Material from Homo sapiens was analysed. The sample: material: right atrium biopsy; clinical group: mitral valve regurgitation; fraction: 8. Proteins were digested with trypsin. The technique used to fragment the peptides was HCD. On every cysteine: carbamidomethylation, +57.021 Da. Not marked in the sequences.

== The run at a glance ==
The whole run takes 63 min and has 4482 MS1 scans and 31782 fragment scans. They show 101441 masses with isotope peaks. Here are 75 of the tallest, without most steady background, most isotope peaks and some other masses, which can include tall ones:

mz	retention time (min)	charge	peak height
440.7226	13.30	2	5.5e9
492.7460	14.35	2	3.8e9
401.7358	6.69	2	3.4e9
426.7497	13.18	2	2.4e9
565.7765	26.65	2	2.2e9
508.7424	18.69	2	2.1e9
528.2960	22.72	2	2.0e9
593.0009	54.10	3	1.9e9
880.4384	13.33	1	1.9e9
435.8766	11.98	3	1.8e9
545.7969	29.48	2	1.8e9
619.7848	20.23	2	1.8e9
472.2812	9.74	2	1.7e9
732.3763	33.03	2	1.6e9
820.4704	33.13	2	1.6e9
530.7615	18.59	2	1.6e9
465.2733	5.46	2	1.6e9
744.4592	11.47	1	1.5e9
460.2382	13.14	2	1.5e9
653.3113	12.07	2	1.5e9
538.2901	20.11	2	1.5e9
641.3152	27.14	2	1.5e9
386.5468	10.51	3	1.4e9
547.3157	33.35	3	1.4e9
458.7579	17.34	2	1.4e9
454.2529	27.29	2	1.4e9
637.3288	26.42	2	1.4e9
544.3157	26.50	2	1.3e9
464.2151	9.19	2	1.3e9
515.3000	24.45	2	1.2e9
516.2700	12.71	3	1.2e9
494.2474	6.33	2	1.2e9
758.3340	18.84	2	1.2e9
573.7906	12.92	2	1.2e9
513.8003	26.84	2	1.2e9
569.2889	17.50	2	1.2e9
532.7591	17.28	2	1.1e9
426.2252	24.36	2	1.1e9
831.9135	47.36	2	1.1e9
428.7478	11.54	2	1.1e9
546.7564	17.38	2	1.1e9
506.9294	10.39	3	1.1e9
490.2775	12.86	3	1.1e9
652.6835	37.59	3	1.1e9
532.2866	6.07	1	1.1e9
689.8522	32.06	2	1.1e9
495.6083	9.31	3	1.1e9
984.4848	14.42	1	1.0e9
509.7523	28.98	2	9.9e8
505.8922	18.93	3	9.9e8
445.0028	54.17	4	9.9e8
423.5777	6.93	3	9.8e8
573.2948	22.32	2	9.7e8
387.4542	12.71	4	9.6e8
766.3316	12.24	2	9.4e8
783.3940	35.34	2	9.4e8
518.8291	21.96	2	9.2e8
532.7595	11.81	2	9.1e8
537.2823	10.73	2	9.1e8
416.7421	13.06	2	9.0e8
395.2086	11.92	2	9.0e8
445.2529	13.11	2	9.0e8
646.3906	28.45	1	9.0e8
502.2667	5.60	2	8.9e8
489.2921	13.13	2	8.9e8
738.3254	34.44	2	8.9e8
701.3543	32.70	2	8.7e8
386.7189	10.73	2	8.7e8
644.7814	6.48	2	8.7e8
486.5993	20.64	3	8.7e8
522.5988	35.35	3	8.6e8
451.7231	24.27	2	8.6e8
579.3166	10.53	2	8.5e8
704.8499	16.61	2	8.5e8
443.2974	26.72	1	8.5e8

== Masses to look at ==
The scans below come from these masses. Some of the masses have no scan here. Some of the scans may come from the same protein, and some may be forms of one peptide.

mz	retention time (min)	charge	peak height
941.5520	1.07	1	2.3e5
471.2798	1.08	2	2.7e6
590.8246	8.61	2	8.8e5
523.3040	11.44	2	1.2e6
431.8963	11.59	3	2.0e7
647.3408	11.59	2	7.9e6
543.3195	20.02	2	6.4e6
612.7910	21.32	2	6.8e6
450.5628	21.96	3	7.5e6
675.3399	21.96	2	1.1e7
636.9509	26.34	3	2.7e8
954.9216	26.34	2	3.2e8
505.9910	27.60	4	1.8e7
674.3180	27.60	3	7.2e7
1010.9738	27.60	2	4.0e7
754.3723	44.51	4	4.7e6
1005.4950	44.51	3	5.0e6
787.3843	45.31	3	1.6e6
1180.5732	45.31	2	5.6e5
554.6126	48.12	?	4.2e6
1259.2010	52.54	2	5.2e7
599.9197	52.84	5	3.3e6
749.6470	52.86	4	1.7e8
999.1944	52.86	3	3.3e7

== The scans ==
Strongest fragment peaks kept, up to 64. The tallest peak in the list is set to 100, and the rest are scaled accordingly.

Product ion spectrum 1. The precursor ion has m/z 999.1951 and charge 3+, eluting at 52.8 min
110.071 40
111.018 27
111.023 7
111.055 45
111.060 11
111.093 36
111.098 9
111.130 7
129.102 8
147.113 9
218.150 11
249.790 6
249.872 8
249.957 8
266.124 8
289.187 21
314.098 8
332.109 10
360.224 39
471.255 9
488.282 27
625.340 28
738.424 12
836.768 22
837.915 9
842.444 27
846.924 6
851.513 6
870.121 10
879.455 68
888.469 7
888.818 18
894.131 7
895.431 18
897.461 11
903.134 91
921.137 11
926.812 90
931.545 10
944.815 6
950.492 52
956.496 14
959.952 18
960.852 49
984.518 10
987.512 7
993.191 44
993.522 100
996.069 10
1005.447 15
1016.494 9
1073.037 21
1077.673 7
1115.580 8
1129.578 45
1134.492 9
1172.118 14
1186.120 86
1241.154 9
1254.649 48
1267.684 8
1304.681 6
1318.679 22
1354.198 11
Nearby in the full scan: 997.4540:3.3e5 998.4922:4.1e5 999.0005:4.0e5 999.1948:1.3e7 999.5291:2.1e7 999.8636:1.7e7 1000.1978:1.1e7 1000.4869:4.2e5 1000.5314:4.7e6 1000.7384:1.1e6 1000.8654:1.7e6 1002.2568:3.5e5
What each peak is: 110.071 = Imm-H | 129.102 = y1-H2O | 147.113 = y1 | 218.150 = y2 | 266.124 = HQ internal | 289.187 = y3 | 314.098 = b3-H2O | 332.109 = b3 | 360.224 = y4 | 471.255 = y5-NH3 | 488.282 = y5 | 625.340 = y6 | 738.424 = y7 | 837.915 = b15++ | 851.513 = y8 | 895.431 = b16++ | 931.545 = y17++ | 959.952 = b17++ | 960.852 = y26+++ | 993.191 = p-H2O+++ | 993.522 = p-NH3+++ | 996.069 = y18++ | 1005.447 = b9 | 1016.494 = b18++ | 1073.037 = b19++ | 1077.673 = y10 | 1129.578 = b20++ | 1134.492 = b10 | 1186.120 = b21++ | 1254.649 = b22++ | 1267.684 = y23-NH3++ | 1318.679 = b23++ | 1354.198 = b24++
Suggested sequence: DSEITSTRDELLSARDEILLLHQAAAK, firm, 99%
Source protein: Sarcolemmal membrane-associated protein (SLMAP, Q14BN4)

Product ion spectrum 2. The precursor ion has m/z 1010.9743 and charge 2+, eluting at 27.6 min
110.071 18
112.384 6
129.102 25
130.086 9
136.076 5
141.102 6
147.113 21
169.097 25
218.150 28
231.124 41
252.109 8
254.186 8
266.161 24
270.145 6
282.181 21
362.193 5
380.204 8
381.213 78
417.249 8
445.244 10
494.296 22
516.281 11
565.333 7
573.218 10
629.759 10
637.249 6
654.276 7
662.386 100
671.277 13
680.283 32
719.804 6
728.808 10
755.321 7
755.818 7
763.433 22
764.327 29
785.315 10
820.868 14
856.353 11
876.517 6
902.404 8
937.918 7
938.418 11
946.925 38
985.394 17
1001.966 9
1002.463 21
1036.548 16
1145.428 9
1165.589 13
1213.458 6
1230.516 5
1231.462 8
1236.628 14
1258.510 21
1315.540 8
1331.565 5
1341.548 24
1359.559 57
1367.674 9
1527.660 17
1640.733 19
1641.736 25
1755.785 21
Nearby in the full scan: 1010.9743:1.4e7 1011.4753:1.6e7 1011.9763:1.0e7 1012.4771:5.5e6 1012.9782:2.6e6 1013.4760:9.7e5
What each peak is: 110.071 = Imm-H | 129.102 = y1-H2O | 130.086 = y1-NH3 | 136.076 = Imm-Y | 141.102 = PA-CO internal | 147.113 = y1 | 169.097 = PA internal | 218.150 = y2 | 252.109 = HN internal | 266.161 = b2 | 270.145 = TPA internal | 282.181 = PAI internal | 362.193 = b3-H2O | 380.204 = b3 | 381.213 = y3 | 445.244 = PAIY internal | 494.296 = y4 | 516.281 = PAIYA internal | 565.333 = y5 | 573.218 = b9++ | 629.759 = b10++ | 637.249 = b5-NH3 | 654.276 = b5 | 662.386 = y6 | 671.277 = b11-H2O++ | 680.283 = b11++ | 719.804 = b12-H2O++ | 728.808 = b12++ | 755.321 = b13-H2O++ | 755.818 = b13-NH3++ | 763.433 = y7 | 764.327 = b13++ | 785.315 = b6 | 820.868 = b14++ | 856.353 = b7 | 876.517 = y8 | 902.404 = b15++ | 937.918 = b16++ | 938.418 = y16-NH3++ | 946.925 = y16++ | 985.394 = b8 | 1001.966 = p-H2O++ | 1002.463 = p-NH3++ | 1036.548 = y9 | 1145.428 = b9 | 1165.589 = y10 | 1230.516 = a10 | 1236.628 = y11 | 1258.510 = b10 | 1331.565 = a11 | 1341.548 = b11-H2O | 1359.559 = b11 | 1367.674 = y12 | 1527.660 = b13 | 1640.733 = b14 | 1641.736 = y14 | 1755.785 = y15
Suggested sequence: KHNNCMAECLTPAIYAK, firm, 99%
Source protein: Creatine kinase S-type, mitochondrial (CKMT2, P17540)

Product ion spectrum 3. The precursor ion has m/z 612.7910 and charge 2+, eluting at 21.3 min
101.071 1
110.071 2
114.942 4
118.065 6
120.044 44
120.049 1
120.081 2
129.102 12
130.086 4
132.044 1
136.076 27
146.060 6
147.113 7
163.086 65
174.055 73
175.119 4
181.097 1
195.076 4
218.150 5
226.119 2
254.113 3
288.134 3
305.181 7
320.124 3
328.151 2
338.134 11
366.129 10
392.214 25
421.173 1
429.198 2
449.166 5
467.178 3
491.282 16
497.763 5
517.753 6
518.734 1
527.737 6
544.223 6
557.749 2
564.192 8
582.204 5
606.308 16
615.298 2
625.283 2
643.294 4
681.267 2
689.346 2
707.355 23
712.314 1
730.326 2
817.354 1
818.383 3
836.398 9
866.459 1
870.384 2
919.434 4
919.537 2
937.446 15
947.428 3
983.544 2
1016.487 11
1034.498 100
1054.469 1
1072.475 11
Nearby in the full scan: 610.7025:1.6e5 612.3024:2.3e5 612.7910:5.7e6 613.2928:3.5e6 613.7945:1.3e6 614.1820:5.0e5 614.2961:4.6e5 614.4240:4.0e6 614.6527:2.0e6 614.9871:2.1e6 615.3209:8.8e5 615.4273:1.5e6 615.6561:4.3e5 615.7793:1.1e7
What each peak is: 129.102 = y1-H2O | 130.086 = y1-NH3 | 147.113 = y1 | 707.355 = y5 | 818.383 = y6-H2O | 836.398 = y6
Suggested sequence: KEMEM(+15.99)LWNK, tentative, 45%; or GMGGAMDLVSSAK via the M+1 peak, speculative, 15%
Source protein: Coiled-coil domain-containing protein 196 (CCDC196, A0A1B0GTZ2), if the peptide is right

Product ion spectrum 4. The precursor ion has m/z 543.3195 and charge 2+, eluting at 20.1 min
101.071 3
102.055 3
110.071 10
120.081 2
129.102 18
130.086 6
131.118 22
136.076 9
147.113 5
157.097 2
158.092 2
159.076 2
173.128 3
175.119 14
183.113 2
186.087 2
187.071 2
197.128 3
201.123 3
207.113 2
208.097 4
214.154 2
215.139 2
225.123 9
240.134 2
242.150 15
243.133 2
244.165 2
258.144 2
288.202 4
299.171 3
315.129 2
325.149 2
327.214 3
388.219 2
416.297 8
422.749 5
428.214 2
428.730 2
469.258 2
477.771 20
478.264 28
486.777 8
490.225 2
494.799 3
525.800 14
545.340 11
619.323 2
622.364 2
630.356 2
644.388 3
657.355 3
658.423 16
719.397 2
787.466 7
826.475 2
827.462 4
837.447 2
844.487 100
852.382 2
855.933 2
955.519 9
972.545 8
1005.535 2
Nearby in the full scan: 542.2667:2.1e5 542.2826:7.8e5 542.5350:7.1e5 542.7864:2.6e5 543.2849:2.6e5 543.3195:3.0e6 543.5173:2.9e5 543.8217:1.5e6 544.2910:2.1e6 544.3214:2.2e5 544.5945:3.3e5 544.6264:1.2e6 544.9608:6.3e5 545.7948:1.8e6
What each peak is: 101.071 = Imm-Q | 102.055 = Imm-E | 158.092 = y1-NH3 | 159.076 = GE-CO internal | 175.119 = y1 | 186.087 = QG internal | 187.071 = GE internal | 214.154 = a2 | 215.139 = EL-CO internal | 225.123 = b2-NH3 | 240.134 = EK-H2O internal | 242.150 = b2 | 243.133 = EL internal | 258.144 = EK internal | 288.202 = y2 | 299.171 = b3 | 315.129 = QGE internal | 416.297 = y3 | 422.749 = y7++ | 428.214 = b4 | 477.771 = y8-H2O++ | 478.264 = y8-NH3++ | 486.777 = y8++ | 545.340 = y4 | 658.423 = y5 | 787.466 = y6 | 826.475 = y7-H2O | 827.462 = y7-NH3 | 844.487 = y7 | 955.519 = y8-NH3 | 972.545 = y8
Suggested sequence: LQGELEKLR, firm, 99%
Source protein: Sarcolemmal membrane-associated protein (SLMAP, Q14BN4)

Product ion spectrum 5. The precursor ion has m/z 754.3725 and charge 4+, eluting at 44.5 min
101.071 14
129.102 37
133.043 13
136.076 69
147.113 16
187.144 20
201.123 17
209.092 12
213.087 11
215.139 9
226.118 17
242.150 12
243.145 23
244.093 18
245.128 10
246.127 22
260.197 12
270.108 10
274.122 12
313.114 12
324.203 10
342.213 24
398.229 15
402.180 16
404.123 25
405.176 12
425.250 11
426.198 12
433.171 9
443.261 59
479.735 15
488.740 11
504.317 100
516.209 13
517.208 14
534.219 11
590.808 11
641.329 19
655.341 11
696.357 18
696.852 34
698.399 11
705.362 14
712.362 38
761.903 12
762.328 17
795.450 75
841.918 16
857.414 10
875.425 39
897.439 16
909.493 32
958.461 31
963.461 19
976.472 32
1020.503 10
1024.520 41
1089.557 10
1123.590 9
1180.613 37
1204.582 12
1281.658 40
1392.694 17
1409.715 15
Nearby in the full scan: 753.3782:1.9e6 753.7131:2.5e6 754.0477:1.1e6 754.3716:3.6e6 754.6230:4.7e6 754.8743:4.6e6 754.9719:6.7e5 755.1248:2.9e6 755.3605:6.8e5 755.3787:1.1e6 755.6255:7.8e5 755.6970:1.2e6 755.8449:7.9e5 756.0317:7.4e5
What each peak is: 101.071 = Imm-Q | 129.102 = y1-H2O | 133.043 = Imm-C(cam) | 136.076 = Imm-Y | 147.113 = y1 | 187.144 = TL-CO internal | 201.123 = VT internal | 213.087 = PN(+0.98) internal | 215.139 = TL internal | 226.118 = b2-NH3 | 242.150 = IQ internal | 243.145 = b2 | 244.093 = DQ internal | 245.128 = PF internal | 246.127 = CI-CO internal | 260.197 = y2 | 270.108 = PN(+0.98)G internal | 274.122 = CI internal | 324.203 = b3-H2O | 342.213 = b3 | 398.229 = y7++ | 402.180 = QCI internal | 404.123 = DQC internal | 425.250 = b4-H2O | 426.198 = VDNP internal | 433.171 = PN(+0.98)GY internal | 443.261 = b4 | 479.735 = b9-H2O++ | 488.740 = b9++ | 504.317 = y4 | 517.208 = LDQC internal | 534.219 = PN(+0.98)GYT internal | 590.808 = y11++ | 641.329 = y12++ | 655.341 = b6 | 696.357 = y13-H2O++ | 696.852 = y13-NH3++ | 698.399 = y6 | 705.362 = y13++ | 712.362 = b7 | 761.903 = y14++ | 795.450 = y7 | 841.918 = y15++ | 857.414 = b8-H2O | 875.425 = b8 | 897.439 = y16-NH3++ | 909.493 = y8 | 958.461 = b9-H2O | 963.461 = y17++ | 976.472 = b9 | 1024.520 = y9 | 1089.557 = b10 | 1123.590 = y10 | 1180.613 = y11 | 1204.582 = b11 | 1281.658 = y12 | 1392.694 = y13-NH3 | 1409.715 = y13
Suggested sequence: NKVTPN(+0.98)GYTLDQCIQTGVDNPGHPFIK, firm, 98%
Source protein: Creatine kinase S-type, mitochondrial (CKMT2, P17540)

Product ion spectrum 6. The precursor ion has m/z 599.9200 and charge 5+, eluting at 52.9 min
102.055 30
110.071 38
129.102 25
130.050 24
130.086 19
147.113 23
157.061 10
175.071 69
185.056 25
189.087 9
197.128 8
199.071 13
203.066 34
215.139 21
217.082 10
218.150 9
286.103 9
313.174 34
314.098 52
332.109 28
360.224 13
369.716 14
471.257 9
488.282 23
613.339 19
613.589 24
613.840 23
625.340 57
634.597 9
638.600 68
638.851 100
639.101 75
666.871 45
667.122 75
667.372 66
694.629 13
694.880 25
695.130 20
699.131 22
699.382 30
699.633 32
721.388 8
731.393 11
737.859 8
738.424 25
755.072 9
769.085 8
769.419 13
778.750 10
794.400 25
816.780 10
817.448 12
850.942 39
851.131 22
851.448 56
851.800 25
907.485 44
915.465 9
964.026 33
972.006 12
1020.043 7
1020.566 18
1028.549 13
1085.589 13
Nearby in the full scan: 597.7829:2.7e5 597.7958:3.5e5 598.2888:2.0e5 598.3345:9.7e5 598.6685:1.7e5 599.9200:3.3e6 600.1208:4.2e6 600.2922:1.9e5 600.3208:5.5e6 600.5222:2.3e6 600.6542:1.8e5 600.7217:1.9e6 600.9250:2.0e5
Same neutral mass as scan 1, in a different charge state and at about the same time. Recurring here: scan 1's b3, y1, y2, y4, y5, y6 and y7.
What each peak is: 102.055 = Imm-E | 110.071 = Imm-H | 129.102 = y1-H2O | 130.086 = y1-NH3 | 147.113 = y1 | 175.071 = a2 | 185.056 = b2-H2O | 203.066 = b2 | 218.150 = y2 | 313.174 = y6++ | 314.098 = b3-H2O | 332.109 = b3 | 360.224 = y4 | 369.716 = y7++ | 471.257 = y5-NH3 | 488.282 = y5 | 625.340 = y6 | 738.424 = y7 | 817.448 = y22+++ | 851.131 = y23+++
Suggested sequence: DSEITSTRDELLSARDEILLLHQAAAK, good, 90%
Source protein: Sarcolemmal membrane-associated protein (SLMAP, Q14BN4)

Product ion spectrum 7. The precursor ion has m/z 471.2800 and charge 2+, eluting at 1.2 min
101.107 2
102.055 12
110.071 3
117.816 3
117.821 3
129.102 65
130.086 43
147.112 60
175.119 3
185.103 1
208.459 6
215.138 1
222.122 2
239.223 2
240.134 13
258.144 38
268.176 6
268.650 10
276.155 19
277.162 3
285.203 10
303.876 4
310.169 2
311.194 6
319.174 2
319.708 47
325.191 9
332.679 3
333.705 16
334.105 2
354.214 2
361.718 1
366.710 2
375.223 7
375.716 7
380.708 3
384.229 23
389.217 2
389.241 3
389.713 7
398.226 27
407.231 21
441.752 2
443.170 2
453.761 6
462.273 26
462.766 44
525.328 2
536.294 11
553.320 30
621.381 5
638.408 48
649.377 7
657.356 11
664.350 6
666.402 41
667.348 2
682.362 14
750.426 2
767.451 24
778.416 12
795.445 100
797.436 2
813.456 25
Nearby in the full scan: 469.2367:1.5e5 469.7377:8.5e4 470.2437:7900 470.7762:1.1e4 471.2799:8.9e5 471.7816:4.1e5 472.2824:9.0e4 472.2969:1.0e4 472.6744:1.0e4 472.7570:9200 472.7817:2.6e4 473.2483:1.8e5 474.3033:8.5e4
What each peak is: 101.107 = a1 | 102.055 = Imm-E | 129.102 = y1-H2O | 130.086 = y1-NH3 | 147.112 = y1 | 258.144 = y2-H2O | 268.176 = b2-NH3 | 268.650 = b5-NH3++ | 276.155 = y2 | 277.162 = b5++ | 285.203 = b2 | 325.191 = b6-NH3++ | 333.705 = b6++ | 389.217 = b7-H2O++ | 389.241 = y3 | 389.713 = b7-NH3++ | 398.226 = b7++ | 407.231 = y7++ | 462.273 = p-H2O++ | 462.766 = p-NH3++ | 525.328 = a5 | 536.294 = b5-NH3 | 553.320 = b5 | 638.408 = a6 | 649.377 = b6-NH3 | 657.356 = y6 | 666.402 = b6 | 767.451 = a7 | 778.416 = b7-NH3 | 795.445 = b7 | 813.456 = y7
Suggested sequence: KRGPNIEK, firm, 98%
Source protein: SPATS2-like protein (SPATS2L, Q9NUQ6)

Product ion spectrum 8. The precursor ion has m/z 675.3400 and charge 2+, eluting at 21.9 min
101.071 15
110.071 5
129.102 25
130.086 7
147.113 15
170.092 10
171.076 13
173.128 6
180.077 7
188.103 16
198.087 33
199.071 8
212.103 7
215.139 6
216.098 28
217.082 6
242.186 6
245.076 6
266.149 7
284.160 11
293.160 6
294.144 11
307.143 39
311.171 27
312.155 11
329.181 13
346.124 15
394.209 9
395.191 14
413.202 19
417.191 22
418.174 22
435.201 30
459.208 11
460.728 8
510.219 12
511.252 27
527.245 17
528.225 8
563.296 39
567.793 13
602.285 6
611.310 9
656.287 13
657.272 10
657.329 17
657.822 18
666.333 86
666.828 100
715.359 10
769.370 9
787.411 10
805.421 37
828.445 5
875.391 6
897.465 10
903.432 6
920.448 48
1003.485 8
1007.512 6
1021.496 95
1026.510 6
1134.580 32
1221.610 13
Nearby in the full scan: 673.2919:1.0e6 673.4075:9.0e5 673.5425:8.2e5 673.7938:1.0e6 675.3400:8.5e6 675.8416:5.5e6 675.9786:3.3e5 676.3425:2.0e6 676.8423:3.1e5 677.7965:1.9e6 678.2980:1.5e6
What each peak is: 101.071 = a1 | 129.102 = y1-H2O | 130.086 = y1-NH3 | 147.113 = y1 | 188.103 = a2 | 198.087 = b2-H2O | 199.071 = b2-NH3 | 215.139 = IT internal | 216.098 = b2 | 217.082 = TD internal | 242.186 = LK internal | 245.076 = DE internal | 307.143 = y2 | 311.171 = b3-H2O | 312.155 = b3-NH3 | 329.181 = b3 | 346.124 = TDE internal | 394.209 = y6-H2O++ | 413.202 = b4-NH3 | 417.191 = y3-H2O | 418.174 = y3-NH3 | 435.201 = y3 | 459.208 = ITDE internal | 460.728 = y7++ | 511.252 = y8++ | 527.245 = b5-H2O | 528.225 = b5-NH3 | 563.296 = y4 | 567.793 = y9++ | 602.285 = b10++ | 611.310 = y10++ | 656.287 = b6-H2O | 657.272 = b6-NH3 | 666.333 = p-H2O++ | 666.828 = p-NH3++ | 769.370 = b7-H2O | 787.411 = y6-H2O | 805.421 = y6 | 897.465 = b8-H2O | 920.448 = y7 | 1003.485 = y8-H2O | 1021.496 = y8 | 1026.510 = b9-NH3 | 1134.580 = y9 | 1221.610 = y10
Suggested sequence: QSITDELKQCK, firm, 99%
Source protein: Sarcolemmal membrane-associated protein (SLMAP, Q14BN4)

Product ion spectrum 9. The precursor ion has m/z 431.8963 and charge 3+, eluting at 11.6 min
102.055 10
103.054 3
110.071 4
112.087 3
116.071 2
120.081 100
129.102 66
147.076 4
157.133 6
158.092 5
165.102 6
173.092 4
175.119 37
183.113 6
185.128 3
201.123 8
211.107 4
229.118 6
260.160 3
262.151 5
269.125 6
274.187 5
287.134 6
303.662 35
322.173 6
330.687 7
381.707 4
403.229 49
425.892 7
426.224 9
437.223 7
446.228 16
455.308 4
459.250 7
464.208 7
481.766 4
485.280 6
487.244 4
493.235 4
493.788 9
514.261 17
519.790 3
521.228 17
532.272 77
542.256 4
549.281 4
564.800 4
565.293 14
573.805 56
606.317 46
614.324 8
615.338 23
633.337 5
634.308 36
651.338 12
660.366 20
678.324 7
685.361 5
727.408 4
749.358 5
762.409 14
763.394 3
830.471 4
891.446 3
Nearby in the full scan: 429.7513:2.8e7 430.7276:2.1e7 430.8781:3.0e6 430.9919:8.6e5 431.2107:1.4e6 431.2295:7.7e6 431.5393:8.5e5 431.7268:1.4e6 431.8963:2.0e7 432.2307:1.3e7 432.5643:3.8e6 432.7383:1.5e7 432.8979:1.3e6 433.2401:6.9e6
What each peak is: 102.055 = Imm-E | 112.087 = Imm-R-NH3 | 120.081 = Imm-F | 158.092 = y1-NH3 | 175.119 = y1 | 201.123 = EV-CO internal | 211.107 = EV-H2O internal | 229.118 = EV internal | 287.134 = y2-NH3 | 322.173 = y5-NH3++ | 330.687 = y5++ | 381.707 = b6++ | 403.229 = y3 | 425.892 = p-H2O+++ | 426.224 = p-NH3+++ | 437.223 = b7-H2O++ | 446.228 = b7++ | 455.308 = RGLK internal | 464.208 = b3 | 485.280 = y8-NH3++ | 487.244 = b8-NH3++ | 493.235 = a4 | 493.788 = y8++ | 514.261 = y4-H2O | 521.228 = b4 | 532.272 = y4 | 564.800 = y9-H2O++ | 565.293 = y9-NH3++ | 573.805 = y9++ | 606.317 = a5 | 634.308 = b5 | 660.366 = y5 | 762.409 = b6 | 830.471 = y7 | 891.446 = b7
Suggested sequence: FCRGLKEVER, firm, 99%
Source protein: Creatine kinase S-type, mitochondrial (CKMT2, P17540) (or a close relative)

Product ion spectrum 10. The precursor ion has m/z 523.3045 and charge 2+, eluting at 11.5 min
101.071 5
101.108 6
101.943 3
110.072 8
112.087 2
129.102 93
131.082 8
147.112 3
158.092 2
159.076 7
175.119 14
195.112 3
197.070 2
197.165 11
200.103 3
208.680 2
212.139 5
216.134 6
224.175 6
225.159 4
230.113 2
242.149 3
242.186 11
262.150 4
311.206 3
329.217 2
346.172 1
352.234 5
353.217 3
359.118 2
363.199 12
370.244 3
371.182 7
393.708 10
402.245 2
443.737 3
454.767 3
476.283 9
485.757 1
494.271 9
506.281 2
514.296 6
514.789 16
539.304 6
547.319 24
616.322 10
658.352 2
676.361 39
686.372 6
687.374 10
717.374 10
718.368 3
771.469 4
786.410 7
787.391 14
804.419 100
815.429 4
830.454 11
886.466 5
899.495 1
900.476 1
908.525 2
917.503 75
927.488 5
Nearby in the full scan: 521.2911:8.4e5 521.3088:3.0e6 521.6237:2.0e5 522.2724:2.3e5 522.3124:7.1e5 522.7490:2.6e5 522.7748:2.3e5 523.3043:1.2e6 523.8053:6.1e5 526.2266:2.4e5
What each peak is: 101.071 = Imm-Q | 101.108 = a1 | 112.087 = Imm-R-NH3 | 158.092 = y1-NH3 | 175.119 = y1 | 224.175 = b2-H2O | 225.159 = b2-NH3 | 242.149 = LQ internal | 242.186 = b2 | 262.150 = y2 | 346.172 = y3-NH3 | 352.234 = b3-H2O | 353.217 = b3-NH3 | 363.199 = y3 | 370.244 = b3 | 393.708 = y7-H2O++ | 476.283 = y4 | 514.296 = p-H2O++ | 514.789 = p-NH3++ | 547.319 = y5 | 658.352 = y6-H2O | 676.361 = y6 | 786.410 = y7-H2O | 787.391 = y7-NH3 | 804.419 = y7 | 899.495 = y8-H2O | 900.476 = y8-NH3 | 917.503 = y8
Suggested sequence: KLQEALTSR, firm, 99%
Source protein: Golgin subfamily B member 1 (GOLGB1, Q14789)

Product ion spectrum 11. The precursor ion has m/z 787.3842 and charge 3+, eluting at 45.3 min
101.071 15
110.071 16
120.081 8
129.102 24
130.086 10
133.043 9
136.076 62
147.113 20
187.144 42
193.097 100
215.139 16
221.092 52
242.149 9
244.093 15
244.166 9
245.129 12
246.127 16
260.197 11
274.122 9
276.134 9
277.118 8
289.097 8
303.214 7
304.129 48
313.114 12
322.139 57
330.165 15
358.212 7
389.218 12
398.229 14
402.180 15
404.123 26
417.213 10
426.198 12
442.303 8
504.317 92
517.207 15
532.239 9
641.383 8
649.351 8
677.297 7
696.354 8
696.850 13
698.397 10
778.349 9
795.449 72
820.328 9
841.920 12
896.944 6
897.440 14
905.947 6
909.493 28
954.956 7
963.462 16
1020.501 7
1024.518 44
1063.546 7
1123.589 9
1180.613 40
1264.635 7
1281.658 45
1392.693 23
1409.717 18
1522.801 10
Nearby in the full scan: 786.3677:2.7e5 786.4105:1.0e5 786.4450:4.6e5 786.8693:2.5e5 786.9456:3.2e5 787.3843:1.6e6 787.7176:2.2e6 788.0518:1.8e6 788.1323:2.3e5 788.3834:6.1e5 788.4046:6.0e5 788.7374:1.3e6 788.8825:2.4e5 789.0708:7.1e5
Compared with scan 5, this peptide measures about 654.33 Da lighter. The peaks in common include scan 5's y8, y9, y10, y11, y12, y13, y15++ and y17++. Moved by the same mass: that scan's b8 to 221.092 (b2 here), b9 to 322.139 (b3 here).
What each peak is: 101.071 = Imm-Q | 110.071 = Imm-H | 120.081 = Imm-F | 129.102 = y1-H2O | 130.086 = y1-NH3 | 133.043 = Imm-C(cam) | 136.076 = Imm-Y | 147.113 = y1 | 187.144 = TL-CO internal | 193.097 = a2 | 215.139 = TL internal | 221.092 = b2 | 242.149 = IQ internal | 244.093 = DQ internal | 245.129 = PF internal | 246.127 = CI-CO internal | 260.197 = y2 | 274.122 = CI internal | 289.097 = QC internal | 304.129 = b3-H2O | 322.139 = b3 | 330.165 = TLD internal | 358.212 = PFI internal | 398.229 = y7++ | 402.180 = QCI internal | 404.123 = DQC internal | 417.213 = b4-H2O | 426.198 = VDNP internal | 504.317 = y4 | 517.207 = LDQC internal | 532.239 = b5-H2O | 641.383 = y5 | 696.354 = y13-H2O++ | 696.850 = y13-NH3++ | 698.397 = y6 | 795.449 = y7 | 820.328 = b7-H2O | 841.920 = y15++ | 896.944 = y16-H2O++ | 897.440 = y16-NH3++ | 905.947 = y16++ | 909.493 = y8 | 954.956 = y17-NH3++ | 963.462 = y17++ | 1024.518 = y9 | 1123.589 = y10 | 1180.613 = y11 | 1264.635 = y12-NH3 | 1281.658 = y12 | 1392.693 = y13-NH3 | 1409.717 = y13 | 1522.801 = y14
Suggested sequence: GYTLDQCIQTGVDNPGHPFIK, firm, 99%
Source protein: Creatine kinase S-type, mitochondrial (CKMT2, P17540)

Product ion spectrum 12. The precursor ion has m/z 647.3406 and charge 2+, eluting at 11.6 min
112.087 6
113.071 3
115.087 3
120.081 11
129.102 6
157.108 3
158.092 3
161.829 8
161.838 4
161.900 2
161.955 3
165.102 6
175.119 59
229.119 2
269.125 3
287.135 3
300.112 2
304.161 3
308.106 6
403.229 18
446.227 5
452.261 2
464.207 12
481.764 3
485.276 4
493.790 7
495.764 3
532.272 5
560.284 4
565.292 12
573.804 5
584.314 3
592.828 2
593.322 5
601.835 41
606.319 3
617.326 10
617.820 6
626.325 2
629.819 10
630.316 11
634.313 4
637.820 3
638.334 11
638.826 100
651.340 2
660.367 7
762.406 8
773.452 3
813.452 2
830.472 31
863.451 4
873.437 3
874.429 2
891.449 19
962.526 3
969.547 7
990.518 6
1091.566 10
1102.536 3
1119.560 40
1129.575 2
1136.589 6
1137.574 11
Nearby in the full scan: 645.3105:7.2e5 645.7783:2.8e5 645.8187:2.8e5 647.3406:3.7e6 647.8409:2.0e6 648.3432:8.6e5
The same neutral mass as scan 9, at another charge and at about the same time. Recurring here: that scan's b7++, y1, y3, y4, y5, y7, y8++ and y9++.
What each peak is: 112.087 = Imm-R-NH3 | 120.081 = Imm-F | 157.108 = y1-H2O | 158.092 = y1-NH3 | 175.119 = y1 | 229.119 = EV internal | 287.135 = y2-NH3 | 304.161 = y2 | 308.106 = b2 | 403.229 = y3 | 446.227 = b7++ | 464.207 = b3 | 485.276 = y8-NH3++ | 493.790 = y8++ | 495.764 = b8++ | 532.272 = y4 | 560.284 = b9++ | 565.292 = y9-NH3++ | 573.804 = y9++ | 606.319 = a5 | 634.313 = b5 | 638.334 = p-H2O++ | 638.826 = p-NH3++ | 660.367 = y5 | 762.406 = b6 | 773.452 = y6 | 813.452 = y7-NH3 | 830.472 = y7 | 863.451 = a7 | 873.437 = b7-H2O | 874.429 = b7-NH3 | 891.449 = b7 | 962.526 = a8 | 969.547 = y8-NH3 | 990.518 = b8 | 1091.566 = a9 | 1102.536 = b9-NH3 | 1119.560 = b9 | 1129.575 = y9-NH3
Suggested sequence: FCRGLKEVER, firm, 99%
Source protein: Creatine kinase S-type, mitochondrial (CKMT2, P17540) (or a close relative)

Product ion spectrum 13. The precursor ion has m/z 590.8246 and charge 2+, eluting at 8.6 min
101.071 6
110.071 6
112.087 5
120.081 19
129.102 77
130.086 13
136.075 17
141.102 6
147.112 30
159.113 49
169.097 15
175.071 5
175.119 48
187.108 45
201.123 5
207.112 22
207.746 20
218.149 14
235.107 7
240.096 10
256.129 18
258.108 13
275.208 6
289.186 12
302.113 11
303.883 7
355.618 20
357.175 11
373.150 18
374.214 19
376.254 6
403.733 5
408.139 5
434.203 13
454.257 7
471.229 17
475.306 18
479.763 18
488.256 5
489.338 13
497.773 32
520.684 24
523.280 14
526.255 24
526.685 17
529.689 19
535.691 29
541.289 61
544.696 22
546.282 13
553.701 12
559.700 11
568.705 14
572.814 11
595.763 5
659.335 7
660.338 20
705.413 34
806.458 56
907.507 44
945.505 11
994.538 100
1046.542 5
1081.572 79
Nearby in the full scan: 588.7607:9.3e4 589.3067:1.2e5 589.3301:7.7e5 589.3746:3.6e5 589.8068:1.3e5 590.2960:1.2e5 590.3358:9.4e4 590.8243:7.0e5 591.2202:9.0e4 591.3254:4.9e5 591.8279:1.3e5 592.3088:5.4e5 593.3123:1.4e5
What each peak is: 129.102 = y1-H2O | 130.086 = y1-NH3 | 147.112 = y1 | 159.113 = a2 | 169.097 = b2-H2O | 175.071 = SS internal | 187.108 = b2 | 256.129 = b3-H2O | 275.208 = y2 | 357.175 = b4-H2O | 376.254 = y3 | 403.733 = y7++ | 454.257 = y8++ | 489.338 = y4 | 497.773 = y9++ | 541.289 = y10++ | 705.413 = y6 | 806.458 = y7 | 907.507 = y8 | 994.538 = y9 | 1081.572 = y10
Suggested sequence: VSSTTSELTKK, firm, 99%
Source protein: Golgin subfamily B member 1 (GOLGB1, Q14789)

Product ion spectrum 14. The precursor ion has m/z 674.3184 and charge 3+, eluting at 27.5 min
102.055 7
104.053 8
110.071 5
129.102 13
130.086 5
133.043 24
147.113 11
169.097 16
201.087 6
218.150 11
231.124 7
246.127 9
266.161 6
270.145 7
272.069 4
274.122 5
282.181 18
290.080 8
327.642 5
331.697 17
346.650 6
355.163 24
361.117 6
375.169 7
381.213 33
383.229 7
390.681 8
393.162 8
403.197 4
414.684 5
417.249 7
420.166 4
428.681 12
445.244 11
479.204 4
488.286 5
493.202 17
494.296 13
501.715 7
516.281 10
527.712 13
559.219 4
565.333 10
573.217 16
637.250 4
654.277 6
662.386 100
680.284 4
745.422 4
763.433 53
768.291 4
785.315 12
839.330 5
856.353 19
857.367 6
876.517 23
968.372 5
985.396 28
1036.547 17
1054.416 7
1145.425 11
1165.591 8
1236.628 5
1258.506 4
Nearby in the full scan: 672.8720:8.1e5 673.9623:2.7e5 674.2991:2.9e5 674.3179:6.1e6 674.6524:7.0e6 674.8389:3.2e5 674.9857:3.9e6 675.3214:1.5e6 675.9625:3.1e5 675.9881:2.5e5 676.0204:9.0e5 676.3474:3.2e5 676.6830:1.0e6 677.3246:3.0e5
The same neutral mass as scan 2, in a different charge state and at about the same time. The peaks in common include scan 2's y4, y5, y6, y7, y8, y9, y10 and y11.
What each peak is: 102.055 = Imm-E | 104.053 = Imm-M | 110.071 = Imm-H | 129.102 = y1-H2O | 130.086 = y1-NH3 | 133.043 = Imm-C(cam) | 147.113 = y1 | 169.097 = PA internal | 201.087 = AE internal | 218.150 = y2 | 246.127 = CL-CO internal | 266.161 = b2 | 270.145 = TPA internal | 272.069 = EC-H2O internal | 274.122 = CL internal | 282.181 = PAI internal | 290.080 = EC internal | 327.642 = b5++ | 331.697 = y6++ | 361.117 = AEC internal | 375.169 = CLT internal | 381.213 = y3 | 383.229 = LTPA internal | 393.162 = b6++ | 420.166 = b7-NH3++ | 428.681 = b7++ | 445.244 = PAIY internal | 493.202 = b8++ | 494.296 = y4 | 516.281 = PAIYA internal | 565.333 = y5 | 573.217 = b9++ | 637.250 = b5-NH3 | 654.277 = b5 | 662.386 = y6 | 680.284 = b11++ | 745.422 = y7-H2O | 763.433 = y7 | 768.291 = b6-NH3 | 785.315 = b6 | 839.330 = b7-NH3 | 856.353 = b7 | 876.517 = y8 | 968.372 = b8-NH3 | 985.396 = b8 | 1036.547 = y9 | 1145.425 = b9 | 1165.591 = y10 | 1236.628 = y11 | 1258.506 = b10
Suggested sequence: KHNNCMAECLTPAIYAK, firm, 99%
Source protein: Creatine kinase S-type, mitochondrial (CKMT2, P17540)

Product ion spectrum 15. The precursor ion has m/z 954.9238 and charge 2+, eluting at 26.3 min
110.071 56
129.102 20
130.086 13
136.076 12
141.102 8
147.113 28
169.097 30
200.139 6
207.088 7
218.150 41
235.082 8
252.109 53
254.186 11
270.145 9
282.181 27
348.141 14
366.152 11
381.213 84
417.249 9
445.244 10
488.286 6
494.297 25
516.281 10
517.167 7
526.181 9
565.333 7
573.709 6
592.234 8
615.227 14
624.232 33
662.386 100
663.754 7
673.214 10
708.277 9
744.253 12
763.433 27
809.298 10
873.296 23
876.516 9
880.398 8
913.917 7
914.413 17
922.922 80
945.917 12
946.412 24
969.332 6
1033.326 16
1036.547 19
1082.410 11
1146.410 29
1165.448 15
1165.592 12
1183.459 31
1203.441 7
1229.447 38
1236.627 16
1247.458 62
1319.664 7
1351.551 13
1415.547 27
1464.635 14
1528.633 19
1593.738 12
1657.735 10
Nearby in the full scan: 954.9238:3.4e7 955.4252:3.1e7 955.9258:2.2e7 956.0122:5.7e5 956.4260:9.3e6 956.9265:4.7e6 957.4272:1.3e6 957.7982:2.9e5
Relative to scan 14, this peptide measures about 112.10 Da lighter. Shared peaks include that scan's y4, y5, y6, y7, y8, y9, y10 and y11. Moved by the same mass, divided by the ion's charge: that scan's b6 to 673.214 (b5 here), b7 to 744.253 (b6 here), b8 to 873.296 (b7 here), b9 to 1033.326 (b8 here), b9++ to 517.167 (b8++ here).
What each peak is: 110.071 = Imm-H | 129.102 = y1-H2O | 130.086 = y1-NH3 | 136.076 = Imm-Y | 141.102 = PA-CO internal | 147.113 = y1 | 169.097 = PA internal | 200.139 = y2-H2O | 218.150 = y2 | 235.082 = b2-NH3 | 252.109 = b2 | 270.145 = TPA internal | 282.181 = PAI internal | 348.141 = b3-H2O | 366.152 = b3 | 381.213 = y3 | 445.244 = PAIY internal | 494.297 = y4 | 516.281 = PAIYA internal | 517.167 = b8++ | 526.181 = b4 | 565.333 = y5 | 573.709 = b9++ | 615.227 = b10-H2O++ | 624.232 = b10++ | 662.386 = y6 | 663.754 = b11-H2O++ | 673.214 = b5 | 708.277 = b12++ | 744.253 = b6 | 763.433 = y7 | 809.298 = b7-CH4SO | 873.296 = b7 | 876.516 = y8 | 922.922 = p-CH4SO++ | 945.917 = p-H2O++ | 946.412 = p-NH3++ | 969.332 = b8-CH4SO | 1033.326 = b8 | 1036.547 = y9 | 1082.410 = b9-CH4SO | 1146.410 = b9 | 1165.592 = y10 | 1183.459 = b10-CH4SO | 1229.447 = b10-H2O | 1236.627 = y11 | 1247.458 = b10 | 1319.664 = y12-CH4SO | 1351.551 = b12-CH4SO | 1415.547 = b12 | 1464.635 = b13-CH4SO | 1528.633 = b13 | 1593.738 = y14-CH4SO | 1657.735 = y14
Suggested sequence: HNNCM(+15.99)AECLTPAIYAK, firm, 99%
Source protein: Creatine kinase S-type, mitochondrial (CKMT2, P17540)

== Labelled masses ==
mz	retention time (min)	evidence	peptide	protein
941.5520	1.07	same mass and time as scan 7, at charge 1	KRGPNIEK	SPATS2L
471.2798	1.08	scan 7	KRGPNIEK	SPATS2L
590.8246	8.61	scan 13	VSSTTSELTKK	GOLGB1
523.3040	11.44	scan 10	KLQEALTSR	GOLGB1
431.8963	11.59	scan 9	FCRGLKEVER	CKMT2 (or a close relative)
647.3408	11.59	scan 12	FCRGLKEVER	CKMT2 (or a close relative)
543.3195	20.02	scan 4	LQGELEKLR	SLMAP
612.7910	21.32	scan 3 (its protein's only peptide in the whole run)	KEMEM(+15.99)LWNK (only a guess)	CCDC196, if the peptide is right (rests on one peptide)
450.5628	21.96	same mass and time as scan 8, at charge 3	QSITDELKQCK	SLMAP
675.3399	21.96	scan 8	QSITDELKQCK	SLMAP
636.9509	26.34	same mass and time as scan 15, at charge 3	HNNCM(+15.99)AECLTPAIYAK	CKMT2
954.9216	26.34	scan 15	HNNCM(+15.99)AECLTPAIYAK	CKMT2
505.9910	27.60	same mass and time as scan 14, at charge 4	KHNNCMAECLTPAIYAK	CKMT2
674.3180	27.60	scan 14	KHNNCMAECLTPAIYAK	CKMT2
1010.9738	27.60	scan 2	KHNNCMAECLTPAIYAK	CKMT2
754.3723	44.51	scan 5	NKVTPN(+0.98)GYTLDQCIQTGVDNPGHPFIK	CKMT2
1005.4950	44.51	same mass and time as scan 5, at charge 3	NKVTPN(+0.98)GYTLDQCIQTGVDNPGHPFIK	CKMT2
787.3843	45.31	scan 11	GYTLDQCIQTGVDNPGHPFIK	CKMT2
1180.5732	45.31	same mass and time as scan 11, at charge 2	GYTLDQCIQTGVDNPGHPFIK	CKMT2
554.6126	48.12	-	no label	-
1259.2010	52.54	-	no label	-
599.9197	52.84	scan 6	DSEITSTRDELLSARDEILLLHQAAAK	SLMAP
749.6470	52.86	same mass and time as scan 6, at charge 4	DSEITSTRDELLSARDEILLLHQAAAK	SLMAP
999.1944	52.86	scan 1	DSEITSTRDELLSARDEILLLHQAAAK	SLMAP

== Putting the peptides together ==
- Scans 1, 4, 6 and 8: 3 peptides of Sarcolemmal membrane-associated protein (SLMAP, Q14BN4). These scans cover residues 567-593, 655-663 and 776-786 of its 828 residues.
- Scans 2, 5, 9, 11, 12, 14 and 15: 5 peptides of Creatine kinase S-type, mitochondrial (CKMT2, P17540). These scans cover residues 59-75, 78-104 and 287-296 of its 419 residues. 1 of the peptides could also come from a close relative.
- Scans 10 and 13: 2 peptides of Golgin subfamily B member 1 (GOLGB1, Q14789). These scans cover residues 1179-1187 and 1325-1335 of its 3259 residues.